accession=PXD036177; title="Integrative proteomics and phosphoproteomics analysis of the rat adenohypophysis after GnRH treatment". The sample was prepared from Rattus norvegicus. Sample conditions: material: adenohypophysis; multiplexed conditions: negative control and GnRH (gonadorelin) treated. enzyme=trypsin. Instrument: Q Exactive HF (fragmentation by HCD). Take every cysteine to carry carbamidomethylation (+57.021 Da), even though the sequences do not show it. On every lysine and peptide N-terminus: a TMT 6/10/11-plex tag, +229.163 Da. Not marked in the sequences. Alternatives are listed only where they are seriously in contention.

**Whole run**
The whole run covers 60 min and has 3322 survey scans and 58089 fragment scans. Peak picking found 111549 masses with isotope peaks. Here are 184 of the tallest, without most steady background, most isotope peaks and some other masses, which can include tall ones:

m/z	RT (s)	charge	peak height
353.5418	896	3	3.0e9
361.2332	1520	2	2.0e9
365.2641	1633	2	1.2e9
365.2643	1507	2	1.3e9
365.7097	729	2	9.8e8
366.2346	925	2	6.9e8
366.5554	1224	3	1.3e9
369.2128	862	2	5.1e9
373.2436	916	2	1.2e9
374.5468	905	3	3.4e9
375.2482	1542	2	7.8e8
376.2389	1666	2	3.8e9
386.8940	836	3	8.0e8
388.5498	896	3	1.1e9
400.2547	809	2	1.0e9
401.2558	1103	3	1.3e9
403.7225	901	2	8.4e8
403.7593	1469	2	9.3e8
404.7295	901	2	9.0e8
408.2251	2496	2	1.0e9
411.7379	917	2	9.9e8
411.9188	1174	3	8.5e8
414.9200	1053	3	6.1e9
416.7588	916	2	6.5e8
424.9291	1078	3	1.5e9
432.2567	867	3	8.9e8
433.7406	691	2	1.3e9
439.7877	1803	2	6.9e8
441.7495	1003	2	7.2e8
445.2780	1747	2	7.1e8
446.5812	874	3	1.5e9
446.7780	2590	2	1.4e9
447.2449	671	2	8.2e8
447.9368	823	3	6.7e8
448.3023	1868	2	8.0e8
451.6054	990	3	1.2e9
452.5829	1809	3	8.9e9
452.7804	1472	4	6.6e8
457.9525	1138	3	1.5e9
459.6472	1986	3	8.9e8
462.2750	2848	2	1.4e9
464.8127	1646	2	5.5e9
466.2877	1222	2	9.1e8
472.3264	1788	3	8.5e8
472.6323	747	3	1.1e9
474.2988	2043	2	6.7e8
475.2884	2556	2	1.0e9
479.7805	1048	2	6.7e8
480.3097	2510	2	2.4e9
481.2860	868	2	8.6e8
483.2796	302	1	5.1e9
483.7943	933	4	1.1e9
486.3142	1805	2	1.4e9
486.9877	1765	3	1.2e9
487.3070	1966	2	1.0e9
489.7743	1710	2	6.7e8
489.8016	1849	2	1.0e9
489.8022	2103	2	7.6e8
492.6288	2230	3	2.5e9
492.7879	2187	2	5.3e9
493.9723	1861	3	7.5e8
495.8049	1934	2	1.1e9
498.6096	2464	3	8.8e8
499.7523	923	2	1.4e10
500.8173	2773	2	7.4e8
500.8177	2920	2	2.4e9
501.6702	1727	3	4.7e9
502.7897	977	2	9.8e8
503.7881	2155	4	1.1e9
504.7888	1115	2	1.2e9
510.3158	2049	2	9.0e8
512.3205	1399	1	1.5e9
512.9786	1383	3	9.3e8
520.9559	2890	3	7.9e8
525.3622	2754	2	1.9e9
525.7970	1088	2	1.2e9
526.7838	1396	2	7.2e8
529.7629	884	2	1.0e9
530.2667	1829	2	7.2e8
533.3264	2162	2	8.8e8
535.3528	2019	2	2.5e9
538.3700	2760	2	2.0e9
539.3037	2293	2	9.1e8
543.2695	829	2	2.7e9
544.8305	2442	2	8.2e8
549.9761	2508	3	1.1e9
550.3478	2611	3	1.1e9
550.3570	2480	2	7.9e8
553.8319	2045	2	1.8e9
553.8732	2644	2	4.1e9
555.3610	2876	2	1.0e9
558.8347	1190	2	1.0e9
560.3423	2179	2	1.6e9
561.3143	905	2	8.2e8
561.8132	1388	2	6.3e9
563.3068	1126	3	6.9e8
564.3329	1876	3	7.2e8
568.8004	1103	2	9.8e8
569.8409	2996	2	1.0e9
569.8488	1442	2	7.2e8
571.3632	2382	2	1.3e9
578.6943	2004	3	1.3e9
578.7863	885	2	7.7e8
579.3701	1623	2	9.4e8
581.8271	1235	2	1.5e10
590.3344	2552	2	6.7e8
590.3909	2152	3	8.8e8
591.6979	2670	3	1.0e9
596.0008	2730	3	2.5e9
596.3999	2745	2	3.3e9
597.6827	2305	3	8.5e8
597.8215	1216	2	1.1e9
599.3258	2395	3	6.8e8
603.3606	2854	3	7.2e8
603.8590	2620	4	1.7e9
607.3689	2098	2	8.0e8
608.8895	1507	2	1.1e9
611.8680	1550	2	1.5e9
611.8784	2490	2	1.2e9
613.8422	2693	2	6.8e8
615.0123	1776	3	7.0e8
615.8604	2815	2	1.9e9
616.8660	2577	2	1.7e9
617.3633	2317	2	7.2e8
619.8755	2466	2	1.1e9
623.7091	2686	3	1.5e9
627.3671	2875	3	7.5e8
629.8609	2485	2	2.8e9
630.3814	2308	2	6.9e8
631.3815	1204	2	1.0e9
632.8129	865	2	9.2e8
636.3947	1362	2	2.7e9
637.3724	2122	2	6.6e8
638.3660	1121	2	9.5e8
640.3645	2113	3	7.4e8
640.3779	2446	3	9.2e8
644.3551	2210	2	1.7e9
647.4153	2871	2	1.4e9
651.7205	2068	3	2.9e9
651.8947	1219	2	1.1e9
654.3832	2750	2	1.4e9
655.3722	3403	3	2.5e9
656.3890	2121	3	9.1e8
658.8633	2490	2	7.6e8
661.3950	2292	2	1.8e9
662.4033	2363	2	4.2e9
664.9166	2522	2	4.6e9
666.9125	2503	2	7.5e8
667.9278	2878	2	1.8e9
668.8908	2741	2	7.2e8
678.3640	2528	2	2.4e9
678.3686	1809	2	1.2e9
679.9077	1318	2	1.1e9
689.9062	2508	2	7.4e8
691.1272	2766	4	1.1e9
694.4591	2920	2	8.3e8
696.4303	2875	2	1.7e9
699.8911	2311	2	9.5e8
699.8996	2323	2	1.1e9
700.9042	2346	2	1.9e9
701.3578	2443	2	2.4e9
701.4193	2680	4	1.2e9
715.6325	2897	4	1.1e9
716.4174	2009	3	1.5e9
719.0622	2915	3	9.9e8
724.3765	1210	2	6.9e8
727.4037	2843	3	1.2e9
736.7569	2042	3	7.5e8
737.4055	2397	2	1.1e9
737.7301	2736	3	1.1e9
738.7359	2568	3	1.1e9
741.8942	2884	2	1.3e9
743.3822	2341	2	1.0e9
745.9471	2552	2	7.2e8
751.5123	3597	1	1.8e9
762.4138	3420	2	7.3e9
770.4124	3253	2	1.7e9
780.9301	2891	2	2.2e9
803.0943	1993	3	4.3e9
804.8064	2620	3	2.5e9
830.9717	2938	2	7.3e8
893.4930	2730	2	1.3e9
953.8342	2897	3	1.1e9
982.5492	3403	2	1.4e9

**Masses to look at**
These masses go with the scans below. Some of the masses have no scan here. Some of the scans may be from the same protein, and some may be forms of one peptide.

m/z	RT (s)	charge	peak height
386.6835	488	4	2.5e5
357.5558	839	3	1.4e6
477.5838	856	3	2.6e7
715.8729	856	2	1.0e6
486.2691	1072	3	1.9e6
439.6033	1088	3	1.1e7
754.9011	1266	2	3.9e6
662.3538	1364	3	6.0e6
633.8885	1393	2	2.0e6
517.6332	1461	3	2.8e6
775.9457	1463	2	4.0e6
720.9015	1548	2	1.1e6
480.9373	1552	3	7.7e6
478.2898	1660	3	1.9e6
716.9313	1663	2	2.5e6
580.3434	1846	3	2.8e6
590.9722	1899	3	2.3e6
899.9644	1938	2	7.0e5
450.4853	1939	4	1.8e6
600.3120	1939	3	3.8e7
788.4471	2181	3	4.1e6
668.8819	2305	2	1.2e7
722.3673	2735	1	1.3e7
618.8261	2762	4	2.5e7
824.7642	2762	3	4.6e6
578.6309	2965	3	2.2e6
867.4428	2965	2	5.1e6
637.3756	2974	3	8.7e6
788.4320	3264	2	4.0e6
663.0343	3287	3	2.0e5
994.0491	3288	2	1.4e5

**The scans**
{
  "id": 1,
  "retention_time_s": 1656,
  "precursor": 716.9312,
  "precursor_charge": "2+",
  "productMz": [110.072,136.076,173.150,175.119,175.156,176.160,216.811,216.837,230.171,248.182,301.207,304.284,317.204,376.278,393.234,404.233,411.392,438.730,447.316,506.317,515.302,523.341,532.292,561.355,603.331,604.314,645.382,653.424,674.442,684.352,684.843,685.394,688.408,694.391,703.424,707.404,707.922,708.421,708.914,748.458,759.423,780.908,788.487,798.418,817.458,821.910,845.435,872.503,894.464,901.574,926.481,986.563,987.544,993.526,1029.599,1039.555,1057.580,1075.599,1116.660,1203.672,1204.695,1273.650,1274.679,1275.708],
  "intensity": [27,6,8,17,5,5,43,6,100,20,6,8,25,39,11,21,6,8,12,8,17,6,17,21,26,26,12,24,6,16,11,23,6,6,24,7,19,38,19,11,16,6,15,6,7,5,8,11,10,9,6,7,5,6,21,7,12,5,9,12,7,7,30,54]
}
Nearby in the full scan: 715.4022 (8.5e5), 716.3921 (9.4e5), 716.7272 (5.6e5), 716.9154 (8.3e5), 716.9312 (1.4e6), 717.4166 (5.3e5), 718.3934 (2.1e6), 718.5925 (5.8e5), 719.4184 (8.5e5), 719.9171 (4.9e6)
Proposed sequence: SSQLQVGQK
Posterior probability: 0.99
What each peak is: whole tag 230.171, y(1) 376.278, prec-NH3^2+ 708.421, b(1) 317.204, y(3) 561.355, b(2) 404.233, a(8) 1029.599, prec-H2O^2+ 707.922, b(3) 532.292, y(5) 788.487, b(4) 645.382, b(8) 1057.580, b(6) 872.503, y(8) 1116.660, y(6) 901.574, b(8)-H2O 1039.555

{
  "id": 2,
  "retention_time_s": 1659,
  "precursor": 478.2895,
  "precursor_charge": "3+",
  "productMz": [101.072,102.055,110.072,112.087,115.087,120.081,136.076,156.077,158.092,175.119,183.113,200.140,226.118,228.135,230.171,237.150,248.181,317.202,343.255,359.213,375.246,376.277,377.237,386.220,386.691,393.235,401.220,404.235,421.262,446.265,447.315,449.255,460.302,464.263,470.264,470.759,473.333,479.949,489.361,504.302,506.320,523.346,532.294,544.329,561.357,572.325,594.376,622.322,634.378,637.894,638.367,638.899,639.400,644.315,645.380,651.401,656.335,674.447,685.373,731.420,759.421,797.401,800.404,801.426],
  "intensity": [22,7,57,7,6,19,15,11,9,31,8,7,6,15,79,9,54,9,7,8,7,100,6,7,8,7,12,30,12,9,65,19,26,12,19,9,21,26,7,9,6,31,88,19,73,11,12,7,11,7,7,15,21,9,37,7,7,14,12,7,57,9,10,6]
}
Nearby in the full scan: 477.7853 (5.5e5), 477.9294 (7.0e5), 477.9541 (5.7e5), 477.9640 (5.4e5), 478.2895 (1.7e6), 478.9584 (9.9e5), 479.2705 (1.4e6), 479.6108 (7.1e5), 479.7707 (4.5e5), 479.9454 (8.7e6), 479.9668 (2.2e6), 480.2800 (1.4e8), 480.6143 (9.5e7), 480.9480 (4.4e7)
Same neutral mass as scan 1, in a different charge state and at about the same time. The peaks in common include scan 1's b(1), b(2), b(3), b(4), y(1) and y(3).
Proposed sequence: SSQLQVGQK
Posterior probability: 0.98
What each peak is: y(1) 376.277, b(3) 532.294, whole tag 230.171, y(3) 561.357, b(4) 645.380, b(2) 404.235, immonium Q 101.072, y(3)-NH3 544.329, a(3) 504.302, b(1) 317.202, b(2)-H2O 386.220

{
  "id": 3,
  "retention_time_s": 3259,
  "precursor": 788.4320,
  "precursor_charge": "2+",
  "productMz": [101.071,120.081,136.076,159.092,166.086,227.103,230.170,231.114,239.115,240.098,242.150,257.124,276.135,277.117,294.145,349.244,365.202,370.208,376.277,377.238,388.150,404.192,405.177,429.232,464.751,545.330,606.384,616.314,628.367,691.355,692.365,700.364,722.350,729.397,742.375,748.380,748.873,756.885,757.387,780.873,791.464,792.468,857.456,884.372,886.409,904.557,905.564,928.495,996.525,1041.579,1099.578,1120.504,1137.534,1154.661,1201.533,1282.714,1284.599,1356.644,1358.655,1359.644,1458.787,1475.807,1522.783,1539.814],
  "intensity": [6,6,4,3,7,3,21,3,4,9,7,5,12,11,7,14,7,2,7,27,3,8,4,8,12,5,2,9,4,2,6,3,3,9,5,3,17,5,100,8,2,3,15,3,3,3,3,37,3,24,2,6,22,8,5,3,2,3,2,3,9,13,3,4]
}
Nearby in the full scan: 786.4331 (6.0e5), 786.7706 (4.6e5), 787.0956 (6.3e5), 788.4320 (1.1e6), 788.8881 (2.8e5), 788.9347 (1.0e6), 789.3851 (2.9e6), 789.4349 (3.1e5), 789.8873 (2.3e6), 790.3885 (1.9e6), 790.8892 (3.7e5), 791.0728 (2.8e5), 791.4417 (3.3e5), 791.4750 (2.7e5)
Proposed sequence: EQELQAIIQQF
Posterior probability: 0.99
What each peak is: b(6) 928.495, b(7) 1041.579, whole tag 230.170, b(5) 857.456, y(2)-H2O 276.135, y(2)-NH3 277.117, b(3) 616.314, b(4) 729.397, y(3)-H2O 404.192, b(8) 1154.661, y(2) 294.145, y(1) 166.086, immonium F 120.081, immonium Q 101.071, y(3)-NH3 405.177, b(9) 1282.714, internal-IQQ 370.208

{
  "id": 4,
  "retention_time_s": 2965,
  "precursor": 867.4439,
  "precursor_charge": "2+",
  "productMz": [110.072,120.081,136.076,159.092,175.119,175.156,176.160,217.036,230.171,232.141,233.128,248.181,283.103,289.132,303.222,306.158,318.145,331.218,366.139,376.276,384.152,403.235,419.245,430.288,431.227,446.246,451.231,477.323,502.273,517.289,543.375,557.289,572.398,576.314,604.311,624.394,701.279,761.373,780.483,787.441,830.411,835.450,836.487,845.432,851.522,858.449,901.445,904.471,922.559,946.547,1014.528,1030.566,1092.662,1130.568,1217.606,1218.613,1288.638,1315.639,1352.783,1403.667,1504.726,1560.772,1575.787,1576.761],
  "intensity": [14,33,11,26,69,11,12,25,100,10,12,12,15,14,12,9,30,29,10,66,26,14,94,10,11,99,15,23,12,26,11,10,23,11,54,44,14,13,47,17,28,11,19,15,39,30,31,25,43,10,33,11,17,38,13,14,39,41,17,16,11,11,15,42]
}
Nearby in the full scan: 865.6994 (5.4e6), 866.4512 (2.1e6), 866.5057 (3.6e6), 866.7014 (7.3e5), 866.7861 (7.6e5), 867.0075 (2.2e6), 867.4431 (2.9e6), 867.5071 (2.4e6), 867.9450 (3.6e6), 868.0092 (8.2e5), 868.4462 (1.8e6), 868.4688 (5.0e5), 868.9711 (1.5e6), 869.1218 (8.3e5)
Proposed sequence: TDASPEALWDIMR
Posterior probability: 0.99
What each peak is: whole tag 230.171, b(2) 446.246, y(3) 419.245, y(1) 175.119, b(4) 604.311, b(10) 1315.639, y(11) 1288.638, y(9) 1130.568, b(8) 1014.528, b(7) 901.445, b(1) 331.218, b(6) 830.411, immonium W 159.092, y(7) 904.471, y(12) 1403.667, y(10) iso1 1218.613, y(2)-NH3 289.132, y(10) 1217.606, a(1) 303.222, y(2) 306.158

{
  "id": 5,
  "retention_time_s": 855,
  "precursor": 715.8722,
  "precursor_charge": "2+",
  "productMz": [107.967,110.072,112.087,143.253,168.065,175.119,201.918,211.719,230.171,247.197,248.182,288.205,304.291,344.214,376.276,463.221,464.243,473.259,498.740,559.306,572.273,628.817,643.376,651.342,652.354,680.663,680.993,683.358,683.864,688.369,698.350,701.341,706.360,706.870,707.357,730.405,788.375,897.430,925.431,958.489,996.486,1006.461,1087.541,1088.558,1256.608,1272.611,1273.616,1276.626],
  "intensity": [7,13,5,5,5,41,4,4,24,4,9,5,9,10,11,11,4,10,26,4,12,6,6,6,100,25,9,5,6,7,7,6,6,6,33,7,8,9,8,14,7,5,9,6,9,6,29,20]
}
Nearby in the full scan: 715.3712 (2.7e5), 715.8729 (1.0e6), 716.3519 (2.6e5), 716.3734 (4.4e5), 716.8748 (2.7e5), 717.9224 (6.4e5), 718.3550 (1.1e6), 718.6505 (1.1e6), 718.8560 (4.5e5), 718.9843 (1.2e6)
Proposed sequence: NENNSHAFIR
Posterior probability: 0.99
What each peak is: y(1) 175.119, prec-NH3^2+ 707.357, b(7)^2+ 498.740, whole tag 230.171, y(8) 958.489, immonium H 110.072, b(8)^2+ 572.273, b(6)^2+ 463.221, b(1) 344.214, b(2) 473.259, b(9) 1256.608, y(9) 1087.541, b(5) 788.375, b(6) 925.431, y(6) 730.405, b(7) 996.486, b(4) 701.341, b(9)^2+ 628.817, prec-H2O^2+ 706.870, y(5) 643.376, immonium R-NH3 112.087, y(2) 288.205, a(3) 559.306

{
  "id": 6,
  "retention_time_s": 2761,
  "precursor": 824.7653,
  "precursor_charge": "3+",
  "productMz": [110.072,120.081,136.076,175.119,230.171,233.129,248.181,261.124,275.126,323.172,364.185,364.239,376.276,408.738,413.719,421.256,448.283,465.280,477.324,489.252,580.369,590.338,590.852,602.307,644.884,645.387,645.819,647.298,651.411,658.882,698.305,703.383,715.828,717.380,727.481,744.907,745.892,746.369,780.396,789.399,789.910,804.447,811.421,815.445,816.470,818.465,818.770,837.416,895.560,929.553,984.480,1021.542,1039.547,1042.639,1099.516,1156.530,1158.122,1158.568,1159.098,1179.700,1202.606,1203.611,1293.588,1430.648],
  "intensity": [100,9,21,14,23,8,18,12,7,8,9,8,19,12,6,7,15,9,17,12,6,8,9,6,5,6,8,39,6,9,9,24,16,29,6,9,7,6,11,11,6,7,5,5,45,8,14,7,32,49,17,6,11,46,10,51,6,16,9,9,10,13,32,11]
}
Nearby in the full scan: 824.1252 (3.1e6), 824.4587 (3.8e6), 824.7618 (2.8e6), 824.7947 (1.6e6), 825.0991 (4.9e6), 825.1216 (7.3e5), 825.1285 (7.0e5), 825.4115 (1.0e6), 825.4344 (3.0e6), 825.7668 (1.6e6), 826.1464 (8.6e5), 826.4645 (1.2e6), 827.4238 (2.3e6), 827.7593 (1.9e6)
Proposed sequence: SGDTLLLLHHGDFSAEEVFR
Posterior probability: 0.99
What each peak is: immonium H 110.072, y(10) 1156.530, b(7) 929.553, b(8) 1042.639, b(6) 816.470, y(11)^2+ 647.298, y(11) 1293.588, b(5) 703.383, whole tag 230.171, y(8) 984.480, y(12)^2+ 715.828, y(1) 175.119, b(3) 489.252, y(12) 1430.648, y(9) 1099.516, b(12)^2+ 744.907, b(9) 1179.700, immonium F 120.081, b(10)^2+ 658.882, internal-HH 275.126, y(3) 421.256, y(7) 837.416

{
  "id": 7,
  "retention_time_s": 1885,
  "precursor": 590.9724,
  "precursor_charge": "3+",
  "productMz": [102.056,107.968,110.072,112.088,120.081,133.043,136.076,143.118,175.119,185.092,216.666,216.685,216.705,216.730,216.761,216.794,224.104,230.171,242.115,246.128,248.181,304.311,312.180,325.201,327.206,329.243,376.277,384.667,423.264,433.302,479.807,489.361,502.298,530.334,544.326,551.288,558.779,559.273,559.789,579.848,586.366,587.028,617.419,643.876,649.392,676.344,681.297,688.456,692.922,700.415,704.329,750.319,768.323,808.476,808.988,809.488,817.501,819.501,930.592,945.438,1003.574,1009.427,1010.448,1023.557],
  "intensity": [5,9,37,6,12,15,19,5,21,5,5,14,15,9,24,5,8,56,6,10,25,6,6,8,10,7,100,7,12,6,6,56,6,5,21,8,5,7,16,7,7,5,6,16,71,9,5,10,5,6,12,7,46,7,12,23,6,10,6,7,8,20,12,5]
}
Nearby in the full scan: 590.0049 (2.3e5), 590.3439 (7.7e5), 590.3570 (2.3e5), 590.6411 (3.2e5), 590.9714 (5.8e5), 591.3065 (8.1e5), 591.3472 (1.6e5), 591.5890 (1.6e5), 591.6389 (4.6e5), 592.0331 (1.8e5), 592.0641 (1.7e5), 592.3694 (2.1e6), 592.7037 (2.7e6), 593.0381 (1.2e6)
Proposed sequence: SM[+15.9949]CGSPSGICLK
Posterior probability: 0.99
What each peak is: y(1) 376.277, y(3) 649.392, y(2) 489.361, whole tag 230.171, b(5) 768.323, b(8) 1009.427, immonium C(cam) 133.043, b(5)-CH4SO 704.329, y(5) 819.501, internal-GSP-H2O 224.104, y(3)^2+ 325.201, y(7) 1003.574, b(8)-CH4SO 945.438, b(5)-H2O 750.319, internal-GSP 242.115, y(7)^2+ 502.298, b(4) 681.297

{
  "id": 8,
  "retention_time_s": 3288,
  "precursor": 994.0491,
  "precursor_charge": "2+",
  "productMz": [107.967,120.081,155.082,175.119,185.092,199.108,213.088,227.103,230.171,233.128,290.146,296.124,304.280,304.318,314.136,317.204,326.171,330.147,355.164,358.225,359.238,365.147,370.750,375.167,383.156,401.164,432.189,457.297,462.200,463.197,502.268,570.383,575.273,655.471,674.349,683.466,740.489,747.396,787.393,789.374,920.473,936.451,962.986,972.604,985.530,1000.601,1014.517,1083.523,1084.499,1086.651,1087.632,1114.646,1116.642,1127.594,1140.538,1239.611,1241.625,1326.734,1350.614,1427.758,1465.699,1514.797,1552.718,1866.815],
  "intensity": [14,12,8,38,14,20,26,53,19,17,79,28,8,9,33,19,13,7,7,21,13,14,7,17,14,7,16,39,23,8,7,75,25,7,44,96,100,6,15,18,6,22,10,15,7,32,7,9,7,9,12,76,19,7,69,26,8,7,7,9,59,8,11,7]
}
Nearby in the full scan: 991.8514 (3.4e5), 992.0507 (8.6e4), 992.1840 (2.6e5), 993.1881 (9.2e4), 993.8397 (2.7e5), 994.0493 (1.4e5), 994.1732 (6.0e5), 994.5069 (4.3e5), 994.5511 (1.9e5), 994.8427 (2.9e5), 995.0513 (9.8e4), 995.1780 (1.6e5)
Proposed sequence: SPFWILNIPSEDIAR
Posterior probability: 0.90
What each peak is: y(1) 175.119, b(1) 317.204, whole tag 230.171, y(7) 787.393, y(3) 359.238, b(7) 1087.632, immonium F 120.081, prec-NH3^2+ 985.530, y(10) 1127.594, y(9) 1014.517, b(4) 747.396

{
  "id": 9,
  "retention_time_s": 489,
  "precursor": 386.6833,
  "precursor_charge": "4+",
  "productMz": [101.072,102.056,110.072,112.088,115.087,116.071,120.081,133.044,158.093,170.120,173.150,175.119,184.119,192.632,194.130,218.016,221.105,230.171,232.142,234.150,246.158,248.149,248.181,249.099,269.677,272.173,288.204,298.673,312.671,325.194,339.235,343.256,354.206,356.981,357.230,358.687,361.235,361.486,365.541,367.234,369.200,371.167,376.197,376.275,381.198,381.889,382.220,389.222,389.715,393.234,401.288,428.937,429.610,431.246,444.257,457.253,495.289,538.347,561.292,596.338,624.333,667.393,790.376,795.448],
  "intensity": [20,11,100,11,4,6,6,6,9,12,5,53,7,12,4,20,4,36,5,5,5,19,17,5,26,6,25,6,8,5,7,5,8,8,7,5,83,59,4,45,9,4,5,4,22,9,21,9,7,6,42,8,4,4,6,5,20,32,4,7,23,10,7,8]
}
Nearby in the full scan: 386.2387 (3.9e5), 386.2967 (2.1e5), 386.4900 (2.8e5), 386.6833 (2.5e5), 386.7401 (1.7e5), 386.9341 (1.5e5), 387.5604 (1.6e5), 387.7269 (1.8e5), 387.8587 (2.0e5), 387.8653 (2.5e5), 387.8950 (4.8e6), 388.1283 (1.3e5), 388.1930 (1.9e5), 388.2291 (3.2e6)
Proposed sequence: YMEHHCPNAR
Posterior probability: 0.98
What each peak is: immonium H 110.072, y(1) 175.119, whole tag 230.171, immonium E 102.056, immonium R-NH3 112.088, y(1)-NH3 158.093, b(4) 790.376, immonium C(cam) 133.044, b(1) 393.234, y(2) 246.158, y(4) 457.253

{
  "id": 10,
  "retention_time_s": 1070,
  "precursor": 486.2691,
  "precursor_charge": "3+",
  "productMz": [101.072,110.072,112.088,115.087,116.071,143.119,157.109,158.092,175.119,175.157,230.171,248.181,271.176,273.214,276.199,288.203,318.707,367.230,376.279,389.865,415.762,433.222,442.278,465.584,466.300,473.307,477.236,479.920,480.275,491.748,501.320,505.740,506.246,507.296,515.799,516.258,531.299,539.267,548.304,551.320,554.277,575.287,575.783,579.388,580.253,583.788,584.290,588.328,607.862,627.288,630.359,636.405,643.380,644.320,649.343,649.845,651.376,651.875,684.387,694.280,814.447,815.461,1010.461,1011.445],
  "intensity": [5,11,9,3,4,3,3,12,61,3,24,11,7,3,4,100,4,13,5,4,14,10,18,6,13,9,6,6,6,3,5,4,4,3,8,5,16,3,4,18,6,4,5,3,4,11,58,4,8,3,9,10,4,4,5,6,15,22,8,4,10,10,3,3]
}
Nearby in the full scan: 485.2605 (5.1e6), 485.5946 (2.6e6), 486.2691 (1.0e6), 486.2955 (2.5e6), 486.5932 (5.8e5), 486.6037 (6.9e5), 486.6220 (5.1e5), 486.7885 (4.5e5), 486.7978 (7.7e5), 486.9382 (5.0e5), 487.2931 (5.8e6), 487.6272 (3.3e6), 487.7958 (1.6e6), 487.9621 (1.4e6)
Proposed sequence: HVIGLQM[+15.9949]GSNR
Posterior probability: 0.99
What each peak is: y(1) 175.119, whole tag 230.171, b(2) 466.300, b(1) 367.230, y(1)-NH3 158.092, immonium H 110.072, b(4) 636.405, y(4) 433.222, immonium R-NH3 112.088, immonium Q 101.072, y(5)-CH4SO 516.258, y(5) 580.253, b(4)^2+ 318.707, b(3) 579.388, y(1)-H2O 157.109

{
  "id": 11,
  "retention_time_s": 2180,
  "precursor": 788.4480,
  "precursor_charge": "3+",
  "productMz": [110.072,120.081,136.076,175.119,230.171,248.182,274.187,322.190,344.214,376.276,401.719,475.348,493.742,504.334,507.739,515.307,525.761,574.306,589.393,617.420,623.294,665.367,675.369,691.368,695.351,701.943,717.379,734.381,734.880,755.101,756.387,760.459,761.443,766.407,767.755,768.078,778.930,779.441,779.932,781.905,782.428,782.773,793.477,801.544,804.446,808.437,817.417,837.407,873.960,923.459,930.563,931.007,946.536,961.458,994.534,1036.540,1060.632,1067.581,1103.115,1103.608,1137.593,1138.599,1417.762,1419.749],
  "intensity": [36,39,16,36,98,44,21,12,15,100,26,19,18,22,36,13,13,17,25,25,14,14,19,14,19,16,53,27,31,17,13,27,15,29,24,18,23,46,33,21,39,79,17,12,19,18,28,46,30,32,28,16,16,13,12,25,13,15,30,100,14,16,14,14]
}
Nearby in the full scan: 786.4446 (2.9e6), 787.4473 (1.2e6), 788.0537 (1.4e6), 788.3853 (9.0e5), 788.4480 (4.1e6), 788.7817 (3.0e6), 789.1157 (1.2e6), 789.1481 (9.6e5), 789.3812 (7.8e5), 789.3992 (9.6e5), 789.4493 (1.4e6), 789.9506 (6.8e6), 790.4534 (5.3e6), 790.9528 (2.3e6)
Proposed sequence: NQSLCEKDEALLQK
Posterior probability: 0.99
What each peak is: y(1) 376.276, whole tag 230.171, prec-NH3^3+ 782.773, b(8)^2+ 717.379, b(11)^2+ 873.960, b(10)^2+ 817.417, y(3) 617.420, y(2) 504.334, b(9)^2+ 781.905, y(8)^2+ 701.943, y(12)^2+ 946.536, b(1) 344.214, b(6) 961.458, y(5) 801.544, b(13)^2+ 994.534

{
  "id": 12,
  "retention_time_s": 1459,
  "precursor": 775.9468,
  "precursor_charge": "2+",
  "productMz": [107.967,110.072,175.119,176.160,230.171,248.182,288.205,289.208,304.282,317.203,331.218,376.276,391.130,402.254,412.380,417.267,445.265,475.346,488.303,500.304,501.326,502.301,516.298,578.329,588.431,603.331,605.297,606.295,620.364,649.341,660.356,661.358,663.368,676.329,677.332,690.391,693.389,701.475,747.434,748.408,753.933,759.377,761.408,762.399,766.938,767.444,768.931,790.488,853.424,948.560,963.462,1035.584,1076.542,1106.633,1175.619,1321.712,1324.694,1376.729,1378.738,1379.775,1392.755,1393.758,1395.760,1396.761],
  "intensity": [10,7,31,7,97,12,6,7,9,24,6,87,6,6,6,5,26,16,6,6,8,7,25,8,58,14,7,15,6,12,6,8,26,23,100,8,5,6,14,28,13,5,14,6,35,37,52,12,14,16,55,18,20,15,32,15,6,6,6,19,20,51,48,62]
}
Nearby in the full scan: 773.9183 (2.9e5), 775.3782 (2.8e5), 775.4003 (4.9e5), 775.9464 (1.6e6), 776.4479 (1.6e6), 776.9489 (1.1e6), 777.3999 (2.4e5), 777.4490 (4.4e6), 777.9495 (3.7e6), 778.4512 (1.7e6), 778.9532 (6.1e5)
Proposed sequence: SQASGTSDLVK
Posterior probability: 0.99
What each peak is: whole tag 230.171, y(1) 376.276, y(3) 588.431, b(8) 963.462, prec-NH3^2+ 767.444, prec-H2O^2+ 766.938, b(10) 1175.619, b(2) 445.265, b(3) 516.298, b(1) 317.203, b(9) 1076.542, y(8) 1035.584, y(2) 475.346, y(7) 948.560, y(9) 1106.633, b(4) 603.331, b(6) 761.408, y(5) 790.488, a(1) 289.208, a(3) 488.303, b(5) 660.356, a(2) 417.267

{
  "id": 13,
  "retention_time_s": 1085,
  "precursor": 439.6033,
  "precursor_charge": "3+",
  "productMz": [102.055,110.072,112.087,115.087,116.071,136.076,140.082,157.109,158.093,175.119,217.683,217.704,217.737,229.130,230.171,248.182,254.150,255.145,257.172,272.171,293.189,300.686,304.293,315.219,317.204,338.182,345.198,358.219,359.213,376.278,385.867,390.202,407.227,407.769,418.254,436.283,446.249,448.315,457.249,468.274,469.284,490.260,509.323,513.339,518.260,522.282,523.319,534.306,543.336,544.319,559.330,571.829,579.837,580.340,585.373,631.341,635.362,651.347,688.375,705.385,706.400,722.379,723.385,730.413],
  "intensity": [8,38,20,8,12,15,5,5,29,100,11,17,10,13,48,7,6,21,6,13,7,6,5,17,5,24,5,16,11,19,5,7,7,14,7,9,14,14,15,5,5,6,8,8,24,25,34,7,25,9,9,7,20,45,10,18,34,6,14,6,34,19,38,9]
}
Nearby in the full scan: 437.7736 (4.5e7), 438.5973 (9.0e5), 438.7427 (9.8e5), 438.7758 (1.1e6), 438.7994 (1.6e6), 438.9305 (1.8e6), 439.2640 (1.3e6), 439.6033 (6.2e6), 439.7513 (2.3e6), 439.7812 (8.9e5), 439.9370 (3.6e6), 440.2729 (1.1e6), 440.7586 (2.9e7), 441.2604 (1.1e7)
Proposed sequence: SELEKPR
Posterior probability: 0.99
What each peak is: y(1) 175.119, whole tag 230.171, b(5)^2+ 523.319, y(1)-NH3 158.093, y(2)-NH3 255.145, immonium R-NH3 112.087, y(3)^2+ 315.219, b(4) 688.375, b(2) 446.249, y(2) 272.171, y(5)^2+ 436.283, b(3) 559.330, immonium E 102.055, a(2) 418.254, y(1)-H2O 157.109, b(1) 317.204

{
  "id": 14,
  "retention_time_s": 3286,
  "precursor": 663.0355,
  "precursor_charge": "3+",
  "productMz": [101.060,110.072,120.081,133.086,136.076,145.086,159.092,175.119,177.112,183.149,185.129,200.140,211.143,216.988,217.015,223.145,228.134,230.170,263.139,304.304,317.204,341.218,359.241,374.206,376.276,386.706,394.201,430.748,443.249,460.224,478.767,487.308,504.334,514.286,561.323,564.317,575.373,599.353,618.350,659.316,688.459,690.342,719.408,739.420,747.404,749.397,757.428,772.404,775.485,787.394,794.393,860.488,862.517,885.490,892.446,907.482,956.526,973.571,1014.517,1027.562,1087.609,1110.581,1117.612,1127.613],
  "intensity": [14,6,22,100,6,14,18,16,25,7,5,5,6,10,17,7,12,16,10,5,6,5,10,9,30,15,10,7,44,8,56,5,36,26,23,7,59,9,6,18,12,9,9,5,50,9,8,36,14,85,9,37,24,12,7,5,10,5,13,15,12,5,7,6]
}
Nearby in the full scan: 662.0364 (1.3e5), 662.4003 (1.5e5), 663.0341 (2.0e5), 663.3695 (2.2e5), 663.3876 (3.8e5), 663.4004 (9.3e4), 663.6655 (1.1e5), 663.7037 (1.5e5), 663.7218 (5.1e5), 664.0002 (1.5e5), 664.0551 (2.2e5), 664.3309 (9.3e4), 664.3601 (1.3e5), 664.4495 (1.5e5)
Same neutral mass as scan 8, in a different charge state and at about the same time. Recurring here: scan 8's b(1), b(4), b(7), y(1), y(3), y(7), y(9) and y(10).
Proposed sequence: SPFWILNIPSEDIAR
Posterior probability: 0.99
What each peak is: y(7) 787.394, b(4) 747.404, b(5) 860.488, b(3) 561.323, immonium F 120.081, immonium W 159.092, whole tag 230.170, y(1) 175.119, y(9) 1014.517, b(7) 1087.609, y(3) 359.241, y(7)^2+ 394.201, y(6) 690.342, a(4) 719.408, b(1) 317.204, y(10) 1127.613, b(6) 973.571, y(10)-NH3 1110.581, internal-ILN 341.218
Probable co-eluting peptide: DDGAAILAAVSSIAQK, 3+, precursor 663.39. Ions: y(1) 376.276, b(2) 460.224, y(2) 504.334, y(3) 575.373, b(5) 659.316, y(4) 688.459, b(6) 772.404, y(5) 775.485, y(6) 862.517, b(7) 885.490, b(8) 956.526, b(9) 1027.562

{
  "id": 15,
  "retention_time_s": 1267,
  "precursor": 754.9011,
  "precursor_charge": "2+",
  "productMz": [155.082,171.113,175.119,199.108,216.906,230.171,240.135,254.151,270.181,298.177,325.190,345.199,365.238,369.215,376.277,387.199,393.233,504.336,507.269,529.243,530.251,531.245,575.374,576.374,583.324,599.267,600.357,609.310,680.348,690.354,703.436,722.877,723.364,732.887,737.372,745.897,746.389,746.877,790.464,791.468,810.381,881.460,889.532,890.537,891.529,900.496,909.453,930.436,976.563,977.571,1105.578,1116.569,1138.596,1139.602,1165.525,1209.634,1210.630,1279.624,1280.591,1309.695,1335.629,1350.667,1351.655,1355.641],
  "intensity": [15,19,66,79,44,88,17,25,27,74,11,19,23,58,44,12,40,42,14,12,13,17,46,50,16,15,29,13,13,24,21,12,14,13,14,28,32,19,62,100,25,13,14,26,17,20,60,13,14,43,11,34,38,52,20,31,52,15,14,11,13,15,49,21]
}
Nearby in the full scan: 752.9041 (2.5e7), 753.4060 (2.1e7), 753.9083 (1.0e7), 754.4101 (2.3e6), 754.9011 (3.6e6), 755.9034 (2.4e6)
Proposed sequence: YSENSVPVTQR
Posterior probability: 0.99
What each peak is: whole tag 230.171, internal-PVT 298.177, y(1) 175.119, b(6) 909.453, b(1) 393.233, y(10) 1116.569, prec-NH3^2+ 746.389, y(5) 600.357, prec-H2O^2+ 745.897, b(5) 810.381, a(1) 365.238, y(8) 900.496, y(5)-NH3 583.324, b(4) 723.364, a(6) 881.460, b(3) 609.310, y(3)-NH3 387.199, b(8) 1105.578

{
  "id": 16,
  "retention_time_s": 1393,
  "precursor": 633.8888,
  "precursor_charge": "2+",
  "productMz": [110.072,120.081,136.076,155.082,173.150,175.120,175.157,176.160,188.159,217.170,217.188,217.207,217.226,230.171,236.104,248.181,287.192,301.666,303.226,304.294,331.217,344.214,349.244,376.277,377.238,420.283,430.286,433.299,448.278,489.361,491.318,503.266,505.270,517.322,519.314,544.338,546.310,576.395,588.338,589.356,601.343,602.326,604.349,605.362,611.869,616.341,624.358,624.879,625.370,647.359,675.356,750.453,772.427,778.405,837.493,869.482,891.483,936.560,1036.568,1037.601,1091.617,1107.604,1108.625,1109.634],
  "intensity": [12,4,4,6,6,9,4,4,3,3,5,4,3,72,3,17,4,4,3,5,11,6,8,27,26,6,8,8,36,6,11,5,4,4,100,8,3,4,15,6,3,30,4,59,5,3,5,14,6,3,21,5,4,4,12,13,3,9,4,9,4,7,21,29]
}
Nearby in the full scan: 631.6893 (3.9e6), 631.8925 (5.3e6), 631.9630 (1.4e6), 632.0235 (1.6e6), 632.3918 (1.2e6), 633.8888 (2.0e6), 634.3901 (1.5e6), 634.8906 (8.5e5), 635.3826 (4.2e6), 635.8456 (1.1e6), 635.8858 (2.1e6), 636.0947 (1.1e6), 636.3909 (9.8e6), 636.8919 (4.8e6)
Proposed sequence: TVSSSSLK
Posterior probability: 0.99
What each peak is: whole tag 230.171, y(1) 376.277, prec-H2O^2+ 624.879, y(6) 837.493, b(1) 331.217, y(7) 936.560, b(2) 430.286, y(2) 489.361, prec-NH3^2+ 625.370, y(5) 750.453, b(4) 604.349, b(6) 778.405, b(3) 517.322, y(3) 576.395, a(1) 303.226, b(7) 891.483
Probable co-eluting peptide: SQTEPSSSPGIPSGVSR, 3+, precursor 634.66. Ions: y(1) 175.120, y(5) 505.270, b(3) 546.310, y(6) 602.326, b(4) 675.356, y(8) 772.427, y(9) 869.482

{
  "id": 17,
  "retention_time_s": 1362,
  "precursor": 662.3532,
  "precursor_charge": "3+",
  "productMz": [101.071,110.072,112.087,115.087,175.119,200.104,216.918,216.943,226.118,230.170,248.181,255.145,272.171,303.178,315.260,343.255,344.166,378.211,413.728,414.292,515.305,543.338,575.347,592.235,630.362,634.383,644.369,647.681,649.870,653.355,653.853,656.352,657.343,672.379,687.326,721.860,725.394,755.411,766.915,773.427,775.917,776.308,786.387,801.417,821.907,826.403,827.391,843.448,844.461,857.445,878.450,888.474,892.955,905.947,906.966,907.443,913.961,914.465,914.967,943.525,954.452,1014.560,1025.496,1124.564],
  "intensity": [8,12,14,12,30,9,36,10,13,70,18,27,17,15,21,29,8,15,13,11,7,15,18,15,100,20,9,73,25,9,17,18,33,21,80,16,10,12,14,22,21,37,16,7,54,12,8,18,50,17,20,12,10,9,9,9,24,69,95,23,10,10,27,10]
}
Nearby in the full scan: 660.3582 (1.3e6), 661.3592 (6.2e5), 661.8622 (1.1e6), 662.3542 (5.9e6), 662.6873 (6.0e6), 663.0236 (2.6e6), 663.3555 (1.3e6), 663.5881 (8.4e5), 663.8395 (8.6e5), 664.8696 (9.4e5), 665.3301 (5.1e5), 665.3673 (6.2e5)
Proposed sequence: IAEETAVAQRPGCTPR
Posterior probability: 0.99
What each peak is: y(6) 687.326, whole tag 230.170, y(15)^2+ 821.907, b(6) 844.461, y(12)^2+ 657.343, y(1) 175.119, b(1) 343.255, y(2)-NH3 255.145, y(9)-NH3 1025.496, b(10)^2+ 649.870, b(7) 943.525, b(5) 773.427, b(4) 672.379, a(1) 315.260, prec-H2O^3+ 656.352, b(14)^2+ 857.445, y(2) 272.171, y(13)^2+ 721.860, y(14)^2+ 786.387, b(3) 543.338, immonium R-NH3 112.087, y(7)-NH3 826.403, b(5)-H2O 755.411, b(2) 414.292, y(10)-NH3 1124.564, y(8)-NH3 954.452, b(8) 1014.560, internal-AQ 200.104, y(6)^2+ 344.166, immonium Q 101.071

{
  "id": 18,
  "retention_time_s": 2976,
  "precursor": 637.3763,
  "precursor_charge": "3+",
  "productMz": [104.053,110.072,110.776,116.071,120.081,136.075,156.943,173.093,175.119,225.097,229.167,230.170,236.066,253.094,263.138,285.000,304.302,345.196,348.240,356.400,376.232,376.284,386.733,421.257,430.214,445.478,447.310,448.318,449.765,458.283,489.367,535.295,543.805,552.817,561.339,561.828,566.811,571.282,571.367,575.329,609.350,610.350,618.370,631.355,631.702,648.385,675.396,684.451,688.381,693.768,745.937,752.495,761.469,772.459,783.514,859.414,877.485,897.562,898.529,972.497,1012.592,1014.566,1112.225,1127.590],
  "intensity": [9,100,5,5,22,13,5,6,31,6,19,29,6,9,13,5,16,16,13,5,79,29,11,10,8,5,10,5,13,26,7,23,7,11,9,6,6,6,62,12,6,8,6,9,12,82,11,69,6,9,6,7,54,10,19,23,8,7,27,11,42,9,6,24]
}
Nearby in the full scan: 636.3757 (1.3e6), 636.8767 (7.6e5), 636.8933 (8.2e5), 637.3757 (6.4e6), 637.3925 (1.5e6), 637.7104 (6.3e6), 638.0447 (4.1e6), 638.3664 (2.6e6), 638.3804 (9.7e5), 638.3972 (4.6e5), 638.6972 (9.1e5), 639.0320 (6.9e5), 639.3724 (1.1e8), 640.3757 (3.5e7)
Proposed sequence: DILLVNDHLLNFVR
Posterior probability: 0.99
What each peak is: immonium H 110.072, y(5) 648.385, b(4) 684.451, b(3) 571.367, y(6) 761.469, b(7) 1012.592, y(1) 175.119, whole tag 230.170, y(7) 898.529, b(2) 458.283, y(9) 1127.590, y(4) 535.295, immonium F 120.081, b(5) 783.514, b(1) 345.196, y(7)^2+ 449.765, prec-NH3^3+ 631.702, b(8)^2+ 575.329, y(3) 421.257, internal-DH 253.094, y(5)-NH3 631.355, b(6) 897.562, b(8)-NH3^2+ 566.811, internal-DH-CO 225.097

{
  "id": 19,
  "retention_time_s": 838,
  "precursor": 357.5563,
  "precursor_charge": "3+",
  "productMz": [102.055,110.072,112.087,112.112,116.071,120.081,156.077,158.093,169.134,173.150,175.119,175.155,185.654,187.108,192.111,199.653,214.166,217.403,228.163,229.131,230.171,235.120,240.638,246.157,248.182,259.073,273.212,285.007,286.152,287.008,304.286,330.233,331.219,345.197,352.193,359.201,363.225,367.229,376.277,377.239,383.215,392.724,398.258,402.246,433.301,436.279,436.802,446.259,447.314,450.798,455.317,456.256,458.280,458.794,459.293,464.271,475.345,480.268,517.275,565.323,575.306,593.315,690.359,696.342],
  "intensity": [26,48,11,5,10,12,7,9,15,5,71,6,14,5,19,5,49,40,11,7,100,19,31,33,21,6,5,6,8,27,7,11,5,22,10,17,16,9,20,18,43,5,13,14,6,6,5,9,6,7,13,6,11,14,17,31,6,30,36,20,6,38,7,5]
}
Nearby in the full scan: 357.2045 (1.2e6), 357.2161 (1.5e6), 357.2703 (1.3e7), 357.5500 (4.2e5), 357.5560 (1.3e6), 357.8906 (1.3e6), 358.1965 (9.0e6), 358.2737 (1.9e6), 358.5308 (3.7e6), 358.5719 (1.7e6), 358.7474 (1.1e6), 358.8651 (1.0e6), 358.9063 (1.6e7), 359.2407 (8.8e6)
Proposed sequence: no reliable match

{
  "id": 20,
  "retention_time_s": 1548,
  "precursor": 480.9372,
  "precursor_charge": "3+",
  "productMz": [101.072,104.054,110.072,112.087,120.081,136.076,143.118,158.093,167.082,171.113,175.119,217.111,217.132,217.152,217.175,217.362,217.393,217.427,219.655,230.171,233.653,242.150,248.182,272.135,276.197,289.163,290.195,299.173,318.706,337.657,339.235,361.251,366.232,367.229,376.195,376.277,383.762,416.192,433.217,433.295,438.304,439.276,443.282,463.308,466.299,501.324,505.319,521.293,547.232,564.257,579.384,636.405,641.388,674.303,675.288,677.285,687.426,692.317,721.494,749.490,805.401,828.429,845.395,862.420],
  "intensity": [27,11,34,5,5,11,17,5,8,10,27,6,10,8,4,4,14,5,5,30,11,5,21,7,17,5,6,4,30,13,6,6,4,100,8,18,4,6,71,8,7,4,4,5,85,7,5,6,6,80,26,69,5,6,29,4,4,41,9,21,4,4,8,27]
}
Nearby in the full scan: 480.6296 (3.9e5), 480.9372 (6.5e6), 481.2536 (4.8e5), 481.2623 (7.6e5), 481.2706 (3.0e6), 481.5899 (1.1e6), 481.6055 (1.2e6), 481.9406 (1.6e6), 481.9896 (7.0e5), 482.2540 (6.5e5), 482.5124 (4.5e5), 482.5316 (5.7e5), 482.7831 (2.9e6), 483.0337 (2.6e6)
Against scan 10, the neutral mass is about 16.00 Da lighter. Shared peaks include scan 10's b(1), b(2), b(3), b(4), b(4)^2+, y(1) and y(4). Moved by the same mass: scan 10's y(5) to 564.257.
Proposed sequence: HVIGLQMGSNR
Posterior probability: 0.99
What each peak is: b(1) 367.229, b(2) 466.299, y(5) 564.257, y(4) 433.217, b(4) 636.405, y(6) 692.317, immonium H 110.072, whole tag 230.171, b(4)^2+ 318.706, y(6)-NH3 675.288, immonium Q 101.072, y(8) 862.420, y(1) 175.119, b(3) 579.384, b(5) 749.490, internal-IG-CO 143.118, y(6)-H2O^2+ 337.657, b(2)^2+ 233.653, immonium M 104.054, internal-IG 171.113, a(5) 721.494, y(3) 376.195, y(8)-NH3 845.395, y(2)-NH3 272.135, a(2) 438.304, a(1) 339.235, y(6)-H2O 674.303, b(3)^2+ 290.195, y(4)-NH3 416.192, y(5)-NH3 547.232, y(4)^2+ 217.111, y(2) 289.163, y(1)-NH3 158.093, immonium R-NH3 112.087, internal-LQ 242.150, internal-GLQ 299.173, y(7) 805.401, b(6)^2+ 439.276

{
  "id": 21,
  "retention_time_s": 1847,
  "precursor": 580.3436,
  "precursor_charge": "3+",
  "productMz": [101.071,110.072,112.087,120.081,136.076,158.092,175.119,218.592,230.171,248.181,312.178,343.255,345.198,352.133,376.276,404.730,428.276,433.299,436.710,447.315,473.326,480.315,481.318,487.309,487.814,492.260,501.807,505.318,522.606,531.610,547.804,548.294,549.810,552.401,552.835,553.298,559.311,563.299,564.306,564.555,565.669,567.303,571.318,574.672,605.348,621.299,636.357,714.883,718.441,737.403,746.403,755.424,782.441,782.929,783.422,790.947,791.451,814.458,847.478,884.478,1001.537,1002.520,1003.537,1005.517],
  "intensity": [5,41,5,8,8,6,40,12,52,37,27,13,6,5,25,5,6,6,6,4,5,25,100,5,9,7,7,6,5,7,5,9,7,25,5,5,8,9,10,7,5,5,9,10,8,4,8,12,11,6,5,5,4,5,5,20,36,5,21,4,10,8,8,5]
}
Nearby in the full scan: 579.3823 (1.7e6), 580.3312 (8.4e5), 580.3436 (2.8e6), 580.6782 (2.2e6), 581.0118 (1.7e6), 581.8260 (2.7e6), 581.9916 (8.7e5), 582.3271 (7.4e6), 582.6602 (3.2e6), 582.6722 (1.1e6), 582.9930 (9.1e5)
Proposed sequence: KGPNFTMEK
Posterior probability: 0.90
What each peak is: whole tag 230.171, y(1) 376.276, prec-NH3^3+ 574.672, y(7)^2+ 548.294, immonium F 120.081, y(3) 636.357, b(5)^2+ 501.807, y(4) 737.403, b(4)^2+ 428.276, y(2) 505.318, y(2)-H2O 487.309, y(5) 884.478

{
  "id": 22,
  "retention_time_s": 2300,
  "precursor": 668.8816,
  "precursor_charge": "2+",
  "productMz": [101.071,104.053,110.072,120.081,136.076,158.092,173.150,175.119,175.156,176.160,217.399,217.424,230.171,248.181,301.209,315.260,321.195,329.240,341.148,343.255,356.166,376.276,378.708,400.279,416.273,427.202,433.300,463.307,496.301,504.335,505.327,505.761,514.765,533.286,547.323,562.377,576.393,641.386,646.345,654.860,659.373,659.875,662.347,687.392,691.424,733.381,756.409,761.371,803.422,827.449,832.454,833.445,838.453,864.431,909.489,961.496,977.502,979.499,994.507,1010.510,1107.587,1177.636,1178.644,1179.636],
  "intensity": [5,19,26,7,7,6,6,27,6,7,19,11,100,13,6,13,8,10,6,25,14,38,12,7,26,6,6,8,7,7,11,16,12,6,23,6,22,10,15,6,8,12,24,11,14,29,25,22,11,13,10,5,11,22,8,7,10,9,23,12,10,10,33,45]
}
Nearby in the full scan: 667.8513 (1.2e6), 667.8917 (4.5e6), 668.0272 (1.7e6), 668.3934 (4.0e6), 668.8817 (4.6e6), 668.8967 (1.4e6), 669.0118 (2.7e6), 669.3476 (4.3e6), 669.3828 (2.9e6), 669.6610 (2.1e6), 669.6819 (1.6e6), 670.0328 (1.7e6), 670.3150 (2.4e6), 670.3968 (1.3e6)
Proposed sequence: LGMDDLSK
Posterior probability: 0.99
What each peak is: whole tag 230.171, y(1) 376.276, a(5) 733.381, b(1) 343.255, y(7) 994.507, b(5) 761.371, y(3) 576.393, immonium M 104.053, b(4) 646.345, y(4) 691.424, a(1) 315.260, prec-H2O^2+ 659.875, y(2) 463.307, b(2) 400.279, b(7) 961.496

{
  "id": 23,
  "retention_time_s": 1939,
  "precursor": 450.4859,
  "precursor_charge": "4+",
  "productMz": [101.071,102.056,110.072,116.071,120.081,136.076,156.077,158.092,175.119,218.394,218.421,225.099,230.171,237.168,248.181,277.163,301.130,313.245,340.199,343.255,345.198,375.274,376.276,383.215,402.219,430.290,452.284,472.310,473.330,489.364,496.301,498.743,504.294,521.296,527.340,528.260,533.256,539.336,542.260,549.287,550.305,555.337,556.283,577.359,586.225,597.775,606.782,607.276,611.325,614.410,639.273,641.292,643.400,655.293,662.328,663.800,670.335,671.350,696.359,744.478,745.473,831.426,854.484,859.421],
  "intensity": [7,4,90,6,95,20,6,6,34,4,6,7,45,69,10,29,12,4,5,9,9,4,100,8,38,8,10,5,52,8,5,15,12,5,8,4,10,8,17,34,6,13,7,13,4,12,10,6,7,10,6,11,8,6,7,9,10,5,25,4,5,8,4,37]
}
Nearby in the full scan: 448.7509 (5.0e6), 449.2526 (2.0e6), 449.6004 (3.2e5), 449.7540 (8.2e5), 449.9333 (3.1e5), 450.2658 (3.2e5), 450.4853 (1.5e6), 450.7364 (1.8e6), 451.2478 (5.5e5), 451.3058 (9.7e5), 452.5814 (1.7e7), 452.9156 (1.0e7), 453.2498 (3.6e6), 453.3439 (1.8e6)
Proposed sequence: GDFFYHSENPK
Posterior probability: 0.99
What each peak is: y(1) 376.276, immonium F 120.081, immonium H 110.072, y(2)^2+ 237.168, y(2) 473.330, whole tag 230.171, b(2) 402.219, b(5) 859.421, b(3) 549.287, b(4) 696.359, immonium Y 136.076, b(7)^2+ 542.260, b(6)^2+ 498.743, internal-YH 301.130, b(8)-H2O^2+ 597.775, b(7)-H2O^2+ 533.256, b(8)^2+ 606.782, b(9)^2+ 663.800, a(5) 831.426, internal-HS 225.099, b(9)-NH3^2+ 655.293, a(3) 521.296, immonium E 102.056

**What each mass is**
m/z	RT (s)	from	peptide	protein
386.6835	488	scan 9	YMEHHCPNAR	Zfhx4
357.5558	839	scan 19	unknown	-
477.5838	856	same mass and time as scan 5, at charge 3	NENNSHAFIR	Pds5b
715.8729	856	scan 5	NENNSHAFIR	Pds5b
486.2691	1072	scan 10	HVIGLQM[+15.9949]GSNR	Tagln
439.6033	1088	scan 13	SELEKPR	Pds5b
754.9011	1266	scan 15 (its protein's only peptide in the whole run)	YSENSVPVTQR	Smim26 (rests on one peptide)
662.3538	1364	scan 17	IAEETAVAQRPGCTPR	Golga1
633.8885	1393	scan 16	TVSSSSLK	Cwf19l2
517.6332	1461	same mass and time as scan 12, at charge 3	SQASGTSDLVK	Cwf19l2
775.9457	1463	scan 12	SQASGTSDLVK	Cwf19l2
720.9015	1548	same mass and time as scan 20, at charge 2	HVIGLQMGSNR	Tagln
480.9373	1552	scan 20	HVIGLQMGSNR	Tagln
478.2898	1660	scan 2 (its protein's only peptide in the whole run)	SSQLQVGQK	Htr2a (rests on one peptide)
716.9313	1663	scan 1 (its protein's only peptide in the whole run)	SSQLQVGQK	Htr2a (rests on one peptide)
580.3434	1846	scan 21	KGPNFTMEK	Zfhx4
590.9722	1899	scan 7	SM[+15.9949]CGSPSGICLK	Itga6
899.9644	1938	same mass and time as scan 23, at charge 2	GDFFYHSENPK	Tmem43
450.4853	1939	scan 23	GDFFYHSENPK	Tmem43
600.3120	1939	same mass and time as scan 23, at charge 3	GDFFYHSENPK	Tmem43
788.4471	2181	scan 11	NQSLCEKDEALLQK	Golga1
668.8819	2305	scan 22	LGMDDLSK	Pds5b
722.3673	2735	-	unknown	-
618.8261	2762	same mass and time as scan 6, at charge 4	SGDTLLLLHHGDFSAEEVFR	Tmem43
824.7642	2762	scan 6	SGDTLLLLHHGDFSAEEVFR	Tmem43
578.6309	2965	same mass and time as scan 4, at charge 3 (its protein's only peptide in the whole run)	TDASPEALWDIMR	Trmt1 (rests on one peptide)
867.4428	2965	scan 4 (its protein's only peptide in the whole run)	TDASPEALWDIMR	Trmt1 (rests on one peptide)
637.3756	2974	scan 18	DILLVNDHLLNFVR	Pds5b
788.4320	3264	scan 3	EQELQAIIQQF	Golga1
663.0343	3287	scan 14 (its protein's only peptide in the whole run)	SPFWILNIPSEDIAR	Trmt11 (rests on one peptide)
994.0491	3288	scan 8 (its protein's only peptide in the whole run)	SPFWILNIPSEDIAR	Trmt11 (rests on one peptide)

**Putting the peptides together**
- Scans 3, 11 and 17: 3 peptides of Golgin subfamily A member 1 (Golga1, A6JEW1). These scans cover residues 9-24, 265-275 and 511-524 of its 758 residues.
- Scans 5, 13, 18 and 22: 4 peptides of Sister chromatid cohesion protein PDS5 homolog B (Pds5b, Q6TRW4). These scans cover residues 381-394, 1032-1041, 1209-1215 and 1229-1236 of its 1447 residues.
- Scans 6 and 23: 2 peptides of Transmembrane protein 43 (Tmem43, Q5XIP9). These scans cover residues 222-232 and 279-298 of its 400 residues.
- Scans 9 and 21: 2 peptides of Zinc finger homeobox 4 (Zfhx4, A0ABK0LG51). These scans cover residues 97-106 and 1530-1538 of its 3619 residues.
- Scans 12 and 16: 2 peptides of CWF19 like cell cycle control factor 2 (Cwf19l2, A0ABK0M071). These scans cover residues 193-200 and 327-337 of its 920 residues.